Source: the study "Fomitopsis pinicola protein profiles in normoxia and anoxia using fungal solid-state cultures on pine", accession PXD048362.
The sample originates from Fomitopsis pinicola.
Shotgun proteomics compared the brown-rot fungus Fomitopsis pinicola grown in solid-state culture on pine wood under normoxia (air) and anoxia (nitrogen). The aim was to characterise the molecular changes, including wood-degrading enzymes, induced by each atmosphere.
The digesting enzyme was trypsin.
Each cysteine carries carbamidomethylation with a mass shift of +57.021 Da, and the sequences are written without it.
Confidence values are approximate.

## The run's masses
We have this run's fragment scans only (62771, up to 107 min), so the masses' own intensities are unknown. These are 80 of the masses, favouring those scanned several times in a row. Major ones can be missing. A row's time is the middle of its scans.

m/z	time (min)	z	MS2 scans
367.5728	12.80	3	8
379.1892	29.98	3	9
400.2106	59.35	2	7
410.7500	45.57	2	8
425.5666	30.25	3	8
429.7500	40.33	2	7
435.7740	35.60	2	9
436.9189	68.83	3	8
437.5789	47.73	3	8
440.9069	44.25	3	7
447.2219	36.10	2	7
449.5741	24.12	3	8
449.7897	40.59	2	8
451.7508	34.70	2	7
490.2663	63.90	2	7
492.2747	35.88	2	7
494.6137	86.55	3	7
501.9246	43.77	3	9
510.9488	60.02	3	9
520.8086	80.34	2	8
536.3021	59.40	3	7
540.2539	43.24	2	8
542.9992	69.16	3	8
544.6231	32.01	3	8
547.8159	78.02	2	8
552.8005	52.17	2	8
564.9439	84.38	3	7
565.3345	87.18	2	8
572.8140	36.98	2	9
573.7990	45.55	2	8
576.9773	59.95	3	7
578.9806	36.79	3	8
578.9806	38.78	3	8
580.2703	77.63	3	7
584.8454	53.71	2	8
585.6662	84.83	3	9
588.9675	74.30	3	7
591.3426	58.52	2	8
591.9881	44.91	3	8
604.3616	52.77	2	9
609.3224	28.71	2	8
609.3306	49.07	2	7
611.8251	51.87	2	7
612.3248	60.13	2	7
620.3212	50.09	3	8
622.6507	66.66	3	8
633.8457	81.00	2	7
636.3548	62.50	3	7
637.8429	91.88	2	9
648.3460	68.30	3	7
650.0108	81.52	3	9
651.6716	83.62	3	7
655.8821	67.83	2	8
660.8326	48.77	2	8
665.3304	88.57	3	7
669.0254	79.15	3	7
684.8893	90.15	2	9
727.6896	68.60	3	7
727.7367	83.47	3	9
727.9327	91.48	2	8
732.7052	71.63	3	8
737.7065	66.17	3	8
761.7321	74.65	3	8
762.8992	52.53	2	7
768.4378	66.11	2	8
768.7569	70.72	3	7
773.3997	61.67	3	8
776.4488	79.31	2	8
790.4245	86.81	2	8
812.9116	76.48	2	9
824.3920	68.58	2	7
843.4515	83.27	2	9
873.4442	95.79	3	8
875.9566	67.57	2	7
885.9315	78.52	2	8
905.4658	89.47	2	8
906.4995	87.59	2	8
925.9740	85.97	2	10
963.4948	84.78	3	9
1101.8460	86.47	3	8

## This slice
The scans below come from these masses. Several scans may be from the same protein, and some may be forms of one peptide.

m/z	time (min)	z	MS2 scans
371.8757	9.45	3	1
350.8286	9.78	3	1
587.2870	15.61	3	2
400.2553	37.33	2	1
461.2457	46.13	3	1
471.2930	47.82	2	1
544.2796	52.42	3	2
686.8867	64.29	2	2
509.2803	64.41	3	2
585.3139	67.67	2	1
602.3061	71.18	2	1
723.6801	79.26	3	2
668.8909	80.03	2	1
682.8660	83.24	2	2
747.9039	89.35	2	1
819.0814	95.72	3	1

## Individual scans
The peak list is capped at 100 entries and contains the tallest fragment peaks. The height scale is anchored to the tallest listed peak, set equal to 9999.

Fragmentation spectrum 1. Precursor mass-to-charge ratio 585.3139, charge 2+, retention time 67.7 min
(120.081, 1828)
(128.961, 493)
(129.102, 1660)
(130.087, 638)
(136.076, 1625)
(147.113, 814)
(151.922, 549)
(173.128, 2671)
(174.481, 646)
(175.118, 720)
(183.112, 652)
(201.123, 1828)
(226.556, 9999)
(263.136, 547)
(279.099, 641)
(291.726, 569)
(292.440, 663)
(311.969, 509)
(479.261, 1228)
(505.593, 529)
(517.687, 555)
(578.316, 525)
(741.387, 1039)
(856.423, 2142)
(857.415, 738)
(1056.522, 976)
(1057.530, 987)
Proposed peptides:
* LSIDYVNFAK	firm, 99%
Protein: Nuclear pore complex protein Nup85 (FOMPIDRAFT_148803, S8FIF6, Fomitopsis schrenkii)
Marked peaks: 120.081 -> F immonium, 129.102 -> y1-H2O+, 130.087 -> y1-NH3+, 136.076 -> Y immonium, 147.113 -> y1+, 173.128 -> a2+, 183.112 -> b2-H2O+, 201.123 -> b2+, 279.099 -> DY internal, 479.261 -> y4+, 741.387 -> y6+, 856.423 -> y7+, 1056.522 -> y9+, 1057.530 -> y9+ 13C

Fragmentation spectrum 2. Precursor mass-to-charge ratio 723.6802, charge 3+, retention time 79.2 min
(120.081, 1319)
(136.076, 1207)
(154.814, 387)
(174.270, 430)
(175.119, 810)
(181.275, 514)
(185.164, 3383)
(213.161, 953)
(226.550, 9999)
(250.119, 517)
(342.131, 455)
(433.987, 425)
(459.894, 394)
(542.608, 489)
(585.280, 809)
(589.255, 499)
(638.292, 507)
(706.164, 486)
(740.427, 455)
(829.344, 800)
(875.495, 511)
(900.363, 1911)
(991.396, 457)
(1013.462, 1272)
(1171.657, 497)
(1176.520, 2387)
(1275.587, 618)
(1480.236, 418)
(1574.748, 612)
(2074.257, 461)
Proposed peptides:
* VLGEGGFSFVYLAEDEHSGR	good, 90%
Protein: non-specific serine/threonine protein kinase (DAEQUDRAFT_703314, A0A165TLF0, Daedalea quercina)
Marked peaks: 120.081 -> F immonium, 136.076 -> Y immonium, 175.119 -> y1+, 185.164 -> a2+, 213.161 -> b2+, 585.280 -> y5+, 638.292 -> y11++, 829.344 -> y7+, 900.363 -> y8+, 1013.462 -> y9+, 1176.520 -> y10+, 1275.587 -> y11+

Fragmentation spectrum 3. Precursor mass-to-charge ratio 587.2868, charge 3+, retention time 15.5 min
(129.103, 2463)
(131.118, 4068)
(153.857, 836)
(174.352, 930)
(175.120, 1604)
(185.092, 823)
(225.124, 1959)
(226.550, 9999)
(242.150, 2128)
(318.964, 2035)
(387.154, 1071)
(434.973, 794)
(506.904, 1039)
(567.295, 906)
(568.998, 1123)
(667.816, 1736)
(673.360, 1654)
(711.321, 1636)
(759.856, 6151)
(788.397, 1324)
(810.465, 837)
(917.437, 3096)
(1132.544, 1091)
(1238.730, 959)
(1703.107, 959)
Proposed peptides:
* LQPSSDSKEDAEVQAR	firm, 99%
Protein: Nuclear pore complex protein Nup85 (FOMPIDRAFT_148803, S8FIF6, Fomitopsis schrenkii)
Marked peaks: 175.120 -> y1+, 185.092 -> PS internal, 225.124 -> b2-NH3+, 242.150 -> b2+, 387.154 -> PSSD internal, 506.904 -> y14+++, 667.816 -> y12++, 673.360 -> y6+, 711.321 -> y13++, 759.856 -> y14++, 788.397 -> y7+, 917.437 -> y8+, 1132.544 -> y10+

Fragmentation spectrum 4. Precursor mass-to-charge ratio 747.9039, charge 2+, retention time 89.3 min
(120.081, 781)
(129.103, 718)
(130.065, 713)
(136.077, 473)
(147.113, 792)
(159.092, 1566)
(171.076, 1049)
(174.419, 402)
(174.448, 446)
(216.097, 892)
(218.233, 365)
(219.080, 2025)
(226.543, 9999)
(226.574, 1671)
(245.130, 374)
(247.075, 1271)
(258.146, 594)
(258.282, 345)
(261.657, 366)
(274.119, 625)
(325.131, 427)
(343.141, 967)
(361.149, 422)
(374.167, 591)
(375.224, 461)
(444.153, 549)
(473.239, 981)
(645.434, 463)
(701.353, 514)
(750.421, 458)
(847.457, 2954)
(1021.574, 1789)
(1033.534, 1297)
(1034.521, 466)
Proposed peptides:
* WSSIPLGLSYFPK	fair, 75%
* other	speculative, 25%
Protein: Epoxide hydrolase N-terminal domain-containing protein (FOMPIDRAFT_1031345, S8E5K2, Fomitopsis schrenkii), if the peptide is right
Marked peaks: 120.081 -> F immonium, 129.103 -> y1-H2O+, 136.077 -> Y immonium, 147.113 -> y1+, 159.092 -> W immonium, 274.119 -> b2+, 343.141 -> b3-H2O+, 361.149 -> b3+, 1021.574 -> y9+

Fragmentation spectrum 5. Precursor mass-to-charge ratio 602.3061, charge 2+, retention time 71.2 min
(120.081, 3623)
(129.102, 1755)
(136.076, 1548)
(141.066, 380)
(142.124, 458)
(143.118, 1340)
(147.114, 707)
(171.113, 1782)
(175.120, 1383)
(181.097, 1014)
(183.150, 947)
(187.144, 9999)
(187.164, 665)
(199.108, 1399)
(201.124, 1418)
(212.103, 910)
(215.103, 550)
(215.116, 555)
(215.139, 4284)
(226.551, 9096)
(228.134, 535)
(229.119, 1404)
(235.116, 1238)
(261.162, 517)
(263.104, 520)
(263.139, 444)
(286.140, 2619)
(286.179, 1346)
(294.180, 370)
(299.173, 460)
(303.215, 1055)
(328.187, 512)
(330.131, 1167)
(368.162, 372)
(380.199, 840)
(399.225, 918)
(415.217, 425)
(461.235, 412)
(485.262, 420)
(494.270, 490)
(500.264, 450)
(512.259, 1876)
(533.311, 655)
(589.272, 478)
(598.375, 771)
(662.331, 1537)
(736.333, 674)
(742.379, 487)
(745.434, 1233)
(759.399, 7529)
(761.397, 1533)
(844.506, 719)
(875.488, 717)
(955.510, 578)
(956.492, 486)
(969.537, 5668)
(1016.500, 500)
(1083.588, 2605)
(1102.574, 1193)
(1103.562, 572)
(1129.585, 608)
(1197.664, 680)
Proposed peptides:
* VDDIVGIMEGR	good, 90%
Protein: Nuclear pore complex protein Nup85 (FOMPIDRAFT_148803, S8FIF6, Fomitopsis schrenkii)
Marked peaks: 175.120 -> y1+, 215.103 -> b2+, 215.116 -> y2-NH3+, 330.131 -> b3+, 662.331 -> y6+, 761.397 -> y7+

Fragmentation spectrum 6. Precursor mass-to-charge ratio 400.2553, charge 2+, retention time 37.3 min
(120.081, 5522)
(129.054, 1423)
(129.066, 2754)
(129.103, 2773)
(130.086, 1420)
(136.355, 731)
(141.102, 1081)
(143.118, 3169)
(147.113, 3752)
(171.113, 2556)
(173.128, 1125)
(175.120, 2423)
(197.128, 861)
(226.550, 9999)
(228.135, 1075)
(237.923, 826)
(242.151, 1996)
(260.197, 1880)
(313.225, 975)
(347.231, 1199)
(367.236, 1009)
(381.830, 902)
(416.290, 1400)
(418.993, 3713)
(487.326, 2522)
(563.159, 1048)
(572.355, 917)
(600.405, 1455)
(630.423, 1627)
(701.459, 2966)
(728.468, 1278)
Proposed peptides:
* AGALAGVLK	firm, 99%
Protein: Nuclear pore complex protein Nup85 (FOMPIDRAFT_148803, S8FIF6, Fomitopsis schrenkii)
Marked peaks: 129.066 -> b2+, 129.103 -> y1-H2O+, 130.086 -> y1-NH3+, 147.113 -> y1+, 228.135 -> AGV internal, 242.151 -> GAL internal, 260.197 -> y2+, 416.290 -> y4+, 487.326 -> y5+, 600.405 -> y6+, 728.468 -> y8+

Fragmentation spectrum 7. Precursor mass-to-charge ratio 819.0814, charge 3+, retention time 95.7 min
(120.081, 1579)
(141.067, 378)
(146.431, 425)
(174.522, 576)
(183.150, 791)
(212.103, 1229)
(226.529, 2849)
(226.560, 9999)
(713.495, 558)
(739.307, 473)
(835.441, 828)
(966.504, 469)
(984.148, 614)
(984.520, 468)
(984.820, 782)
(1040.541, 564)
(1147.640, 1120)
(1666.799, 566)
Proposed peptides:
* ASAFFFDALSNHPSLYLQDLAK	tentative, 60%
* other	tentative, 40%
Protein: Nuclear pore complex protein Nup85 (FOMPIDRAFT_148803, S8FIF6, Fomitopsis schrenkii), if the peptide is right
Marked peaks: 120.081 -> F immonium, 141.067 -> b2-H2O+, 212.103 -> b3-H2O+, 835.441 -> y15++, 966.504 -> y17++, 1147.640 -> y10+

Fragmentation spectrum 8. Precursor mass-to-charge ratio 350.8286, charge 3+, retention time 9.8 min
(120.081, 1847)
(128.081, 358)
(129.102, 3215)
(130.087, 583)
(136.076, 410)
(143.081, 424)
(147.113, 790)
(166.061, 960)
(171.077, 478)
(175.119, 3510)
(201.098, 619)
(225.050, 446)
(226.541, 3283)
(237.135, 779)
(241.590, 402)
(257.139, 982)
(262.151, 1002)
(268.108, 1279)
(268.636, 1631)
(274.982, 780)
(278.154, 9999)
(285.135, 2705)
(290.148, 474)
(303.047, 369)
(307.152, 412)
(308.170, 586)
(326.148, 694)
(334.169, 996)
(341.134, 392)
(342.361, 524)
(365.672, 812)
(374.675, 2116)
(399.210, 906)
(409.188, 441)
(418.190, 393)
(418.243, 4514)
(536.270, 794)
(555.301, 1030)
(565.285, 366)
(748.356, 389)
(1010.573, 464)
Proposed peptides:
* NTSPDHHSR	firm, 99%
Protein: NAD-binding protein (FOMPIDRAFT_53559, S8EBS4, Fomitopsis schrenkii)
Marked peaks: 175.119 -> y1+, 262.151 -> y2+, 268.636 -> y4++, 326.148 -> y5++, 365.672 -> y6-H2O++, 374.675 -> y6++, 399.210 -> y3+, 409.188 -> y7-H2O++, 418.190 -> y7++, 536.270 -> y4+, 748.356 -> y6+

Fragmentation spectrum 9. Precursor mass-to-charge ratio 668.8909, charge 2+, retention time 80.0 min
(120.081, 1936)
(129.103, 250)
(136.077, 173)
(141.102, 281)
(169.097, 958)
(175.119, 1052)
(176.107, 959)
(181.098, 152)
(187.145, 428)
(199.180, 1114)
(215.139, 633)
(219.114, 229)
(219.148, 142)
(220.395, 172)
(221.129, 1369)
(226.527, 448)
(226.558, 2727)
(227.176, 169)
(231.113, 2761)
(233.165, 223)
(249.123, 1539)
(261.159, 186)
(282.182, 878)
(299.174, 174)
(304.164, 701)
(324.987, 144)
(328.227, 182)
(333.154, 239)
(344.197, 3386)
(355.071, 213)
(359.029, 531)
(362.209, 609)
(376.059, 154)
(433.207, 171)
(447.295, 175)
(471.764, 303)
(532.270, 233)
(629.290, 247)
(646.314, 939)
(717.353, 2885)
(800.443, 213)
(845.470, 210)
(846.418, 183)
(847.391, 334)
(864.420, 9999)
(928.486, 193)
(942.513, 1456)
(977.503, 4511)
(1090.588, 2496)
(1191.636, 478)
Proposed peptides:
* PALLPPLFQQGR	good, 90%
Protein: Nuclear pore complex protein Nup85 (FOMPIDRAFT_148803, S8FIF6, Fomitopsis schrenkii)
Marked peaks: 120.081 -> F immonium, 141.102 -> a2+, 169.097 -> b2+, 175.119 -> y1+, 282.182 -> b3+, 471.764 -> y8++, 845.470 -> y7+, 942.513 -> y8+
Likely also present: FTLIFANVEER (2+, m/z 669.86): 249.123 -> b2+, 304.164 -> y2+, 362.209 -> b3+, 433.207 -> y3+, 532.270 -> y4+, 646.314 -> y5+, 717.353 -> y6+, 864.420 -> y7+, 977.503 -> y8+, 1090.588 -> y9+, 1191.636 -> y10+

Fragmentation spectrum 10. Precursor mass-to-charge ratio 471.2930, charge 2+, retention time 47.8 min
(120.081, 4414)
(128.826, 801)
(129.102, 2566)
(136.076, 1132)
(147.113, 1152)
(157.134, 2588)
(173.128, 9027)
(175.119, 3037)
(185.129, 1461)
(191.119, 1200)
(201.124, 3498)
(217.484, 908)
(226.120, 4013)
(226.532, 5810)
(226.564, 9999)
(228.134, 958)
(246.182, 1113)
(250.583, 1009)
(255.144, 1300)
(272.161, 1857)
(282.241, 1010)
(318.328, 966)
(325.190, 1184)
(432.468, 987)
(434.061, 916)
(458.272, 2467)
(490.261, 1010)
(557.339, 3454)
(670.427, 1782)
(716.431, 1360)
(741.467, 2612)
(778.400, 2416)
Proposed peptides:
* SLALVVSPR	firm, 99%
Protein: Nuclear pore complex protein Nup85 (FOMPIDRAFT_148803, S8FIF6, Fomitopsis schrenkii)
Marked peaks: 173.128 -> a2+, 175.119 -> y1+, 201.124 -> b2+, 255.144 -> y2-NH3+, 272.161 -> b3+, 458.272 -> y4+, 557.339 -> y5+, 670.427 -> b7+, 741.467 -> y7+

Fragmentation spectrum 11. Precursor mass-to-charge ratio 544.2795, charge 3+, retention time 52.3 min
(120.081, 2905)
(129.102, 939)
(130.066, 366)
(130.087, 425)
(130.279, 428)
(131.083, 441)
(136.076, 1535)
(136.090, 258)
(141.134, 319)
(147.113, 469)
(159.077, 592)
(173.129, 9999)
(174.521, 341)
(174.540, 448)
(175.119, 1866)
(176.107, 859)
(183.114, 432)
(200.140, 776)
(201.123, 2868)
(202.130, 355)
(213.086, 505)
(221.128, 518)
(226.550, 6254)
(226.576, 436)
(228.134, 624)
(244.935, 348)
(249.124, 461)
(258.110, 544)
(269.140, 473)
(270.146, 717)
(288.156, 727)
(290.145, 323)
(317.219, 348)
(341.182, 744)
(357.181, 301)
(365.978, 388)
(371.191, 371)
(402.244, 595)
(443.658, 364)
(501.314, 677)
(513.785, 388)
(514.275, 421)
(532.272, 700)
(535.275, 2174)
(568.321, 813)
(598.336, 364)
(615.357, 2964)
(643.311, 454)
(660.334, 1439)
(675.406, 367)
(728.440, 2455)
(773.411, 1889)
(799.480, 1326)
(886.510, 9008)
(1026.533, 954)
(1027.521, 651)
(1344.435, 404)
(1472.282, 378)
Proposed peptides: not identified
Part of the spectrum fits: SISALNVNLR (2+, m/z 543.82): 175.119 -> y1+, 201.123 -> b2+, 288.156 -> b3+, 402.244 -> y3+, 501.314 -> y4+, 615.357 -> y5+, 728.440 -> y6+, 799.480 -> y7+, 886.510 -> y8+

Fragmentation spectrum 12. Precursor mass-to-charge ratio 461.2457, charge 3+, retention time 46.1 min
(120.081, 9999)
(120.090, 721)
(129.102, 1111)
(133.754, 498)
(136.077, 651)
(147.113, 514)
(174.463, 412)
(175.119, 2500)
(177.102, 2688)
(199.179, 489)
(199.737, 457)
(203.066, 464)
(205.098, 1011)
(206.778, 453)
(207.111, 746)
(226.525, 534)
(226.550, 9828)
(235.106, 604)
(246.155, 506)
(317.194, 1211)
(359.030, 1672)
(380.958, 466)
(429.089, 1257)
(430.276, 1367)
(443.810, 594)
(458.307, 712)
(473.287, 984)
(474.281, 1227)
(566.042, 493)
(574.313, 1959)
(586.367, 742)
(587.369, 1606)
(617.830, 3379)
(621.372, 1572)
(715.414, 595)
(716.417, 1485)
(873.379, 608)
Proposed peptides:
* FSAERDFVIAAR	firm, 99%
Protein: Nuclear pore complex protein Nup85 (FOMPIDRAFT_148803, S8FIF6, Fomitopsis schrenkii)
Marked peaks: 120.081 -> F immonium, 175.119 -> y1+, 207.111 -> a2+, 235.106 -> b2+, 246.155 -> y2+, 317.194 -> y3+, 430.276 -> y4+, 474.281 -> y8++, 574.313 -> y10++, 617.830 -> y11++

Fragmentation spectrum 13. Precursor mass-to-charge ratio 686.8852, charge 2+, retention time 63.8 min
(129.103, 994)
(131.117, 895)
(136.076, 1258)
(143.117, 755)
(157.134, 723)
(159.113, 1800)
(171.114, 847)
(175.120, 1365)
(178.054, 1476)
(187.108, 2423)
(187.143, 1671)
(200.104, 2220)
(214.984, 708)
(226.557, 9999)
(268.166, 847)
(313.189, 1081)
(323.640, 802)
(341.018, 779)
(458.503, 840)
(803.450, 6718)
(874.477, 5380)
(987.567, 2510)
Proposed peptides:
* SVAQIAPSVMTLR	good, 90%
Protein: Nuclear pore complex protein Nup85 (FOMPIDRAFT_148803, S8FIF6, Fomitopsis schrenkii)
Marked peaks: 143.117 -> VA-CO internal, 159.113 -> a2+, 171.114 -> VA internal, 175.120 -> y1+, 187.108 -> b2+, 200.104 -> AQ internal, 313.189 -> AQI internal, 803.450 -> y7+, 874.477 -> y8+, 987.567 -> y9+

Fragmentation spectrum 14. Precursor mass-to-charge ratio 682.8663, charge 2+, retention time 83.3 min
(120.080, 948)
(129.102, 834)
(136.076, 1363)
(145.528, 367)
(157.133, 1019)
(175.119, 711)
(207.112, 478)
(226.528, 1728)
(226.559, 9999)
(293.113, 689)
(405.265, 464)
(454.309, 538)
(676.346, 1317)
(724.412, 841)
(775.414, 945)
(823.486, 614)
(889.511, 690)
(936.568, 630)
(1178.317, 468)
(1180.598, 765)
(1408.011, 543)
Proposed peptides:
* AIYELVLEMQR	good, 90%
Protein: Aminopeptidase P N-terminal domain-containing protein (DAEQUDRAFT_746352, A0A165NFF8, Daedalea quercina)
Marked peaks: 136.076 -> Y immonium, 157.133 -> a2+, 175.119 -> y1+, 676.346 -> y5+, 775.414 -> y6+, 1180.598 -> y9+

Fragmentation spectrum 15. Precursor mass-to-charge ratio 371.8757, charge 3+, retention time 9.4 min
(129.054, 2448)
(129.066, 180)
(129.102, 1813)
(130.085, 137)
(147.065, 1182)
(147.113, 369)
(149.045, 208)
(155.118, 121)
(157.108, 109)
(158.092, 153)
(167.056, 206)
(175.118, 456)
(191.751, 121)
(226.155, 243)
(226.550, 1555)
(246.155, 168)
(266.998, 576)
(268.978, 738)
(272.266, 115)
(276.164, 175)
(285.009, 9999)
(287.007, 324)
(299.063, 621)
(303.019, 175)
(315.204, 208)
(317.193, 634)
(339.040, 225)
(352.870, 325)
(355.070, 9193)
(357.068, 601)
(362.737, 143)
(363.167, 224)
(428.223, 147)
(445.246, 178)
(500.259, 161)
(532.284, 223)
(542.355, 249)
Proposed peptides:
* KKNPNSQAAR	good, 90%
Protein: BZIP domain-containing protein (DAEQUDRAFT_663954, A0A165SWP4, Daedalea quercina)
Marked peaks: 129.102 -> b2++, 157.108 -> y1-H2O+, 158.092 -> y1-NH3+, 175.118 -> y1+, 246.155 -> y2+, 317.193 -> y3+, 428.223 -> y4-NH3+, 445.246 -> y4+, 532.284 -> y5+

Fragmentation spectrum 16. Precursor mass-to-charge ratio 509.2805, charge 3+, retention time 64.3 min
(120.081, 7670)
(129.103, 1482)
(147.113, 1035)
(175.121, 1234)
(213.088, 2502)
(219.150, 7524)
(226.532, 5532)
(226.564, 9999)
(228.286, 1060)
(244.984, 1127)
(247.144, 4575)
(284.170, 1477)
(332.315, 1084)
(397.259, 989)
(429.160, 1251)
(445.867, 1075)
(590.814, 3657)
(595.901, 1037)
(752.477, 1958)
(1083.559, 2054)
Proposed peptides:
* VFVPDSEIELLHK	firm, 99%
Protein: Epoxide hydrolase N-terminal domain-containing protein (FOMPIDRAFT_1031345, S8E5K2, Fomitopsis schrenkii)
Marked peaks: 120.081 -> F immonium, 129.103 -> y1-H2O+, 147.113 -> y1+, 213.088 -> PD internal, 219.150 -> a2+, 247.144 -> b2+, 284.170 -> y2+, 397.259 -> y3+, 429.160 -> PDSE internal, 590.814 -> y10++, 752.477 -> y6+, 1083.559 -> y9+

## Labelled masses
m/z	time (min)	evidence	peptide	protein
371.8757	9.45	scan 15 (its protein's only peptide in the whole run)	KKNPNSQAAR	BZIP domain-containing protein (A0A165SWP4) (rests on one peptide)
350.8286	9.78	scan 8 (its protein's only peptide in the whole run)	NTSPDHHSR	NAD-binding protein (S8EBS4) (rests on one peptide)
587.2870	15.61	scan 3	LQPSSDSKEDAEVQAR	Nuclear pore complex protein Nup85 (S8FIF6)
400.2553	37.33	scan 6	AGALAGVLK	Nuclear pore complex protein Nup85 (S8FIF6)
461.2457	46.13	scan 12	FSAERDFVIAAR	Nuclear pore complex protein Nup85 (S8FIF6)
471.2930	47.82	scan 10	SLALVVSPR	Nuclear pore complex protein Nup85 (S8FIF6)
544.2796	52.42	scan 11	unknown	-
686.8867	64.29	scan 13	SVAQIAPSVMTLR	Nuclear pore complex protein Nup85 (S8FIF6)
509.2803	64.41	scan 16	VFVPDSEIELLHK	Epoxide hydrolase N-terminal domain-containing protein (S8E5K2)
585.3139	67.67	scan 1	LSIDYVNFAK	Nuclear pore complex protein Nup85 (S8FIF6)
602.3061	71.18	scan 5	VDDIVGIMEGR	Nuclear pore complex protein Nup85 (S8FIF6)
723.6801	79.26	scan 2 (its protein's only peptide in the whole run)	VLGEGGFSFVYLAEDEHSGR	non-specific serine/threonine protein kinase (A0A165TLF0) (rests on one peptide)
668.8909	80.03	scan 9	PALLPPLFQQGR	Nuclear pore complex protein Nup85 (S8FIF6)
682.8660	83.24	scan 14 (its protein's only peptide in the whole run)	AIYELVLEMQR	Aminopeptidase P N-terminal domain-containing protein (A0A165NFF8) (rests on one peptide)
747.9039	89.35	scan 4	WSSIPLGLSYFPK (uncertain)	Epoxide hydrolase N-terminal domain-containing protein (S8E5K2), if the peptide is right
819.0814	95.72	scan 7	ASAFFFDALSNHPSLYLQDLAK (uncertain)	Nuclear pore complex protein Nup85 (S8FIF6), if the peptide is right

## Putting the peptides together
- Scans 1, 3, 5, 6, 9, 10, 12 and 13: 8 peptides of Nuclear pore complex protein Nup85 (FOMPIDRAFT_148803, S8FIF6, Fomitopsis schrenkii). These scans cover residues 2-13, 23-31, 99-108, 243-254, 286-296, 449-464, 467-475 and 545-557 of its 704 residues. Scan 7 may belong here too.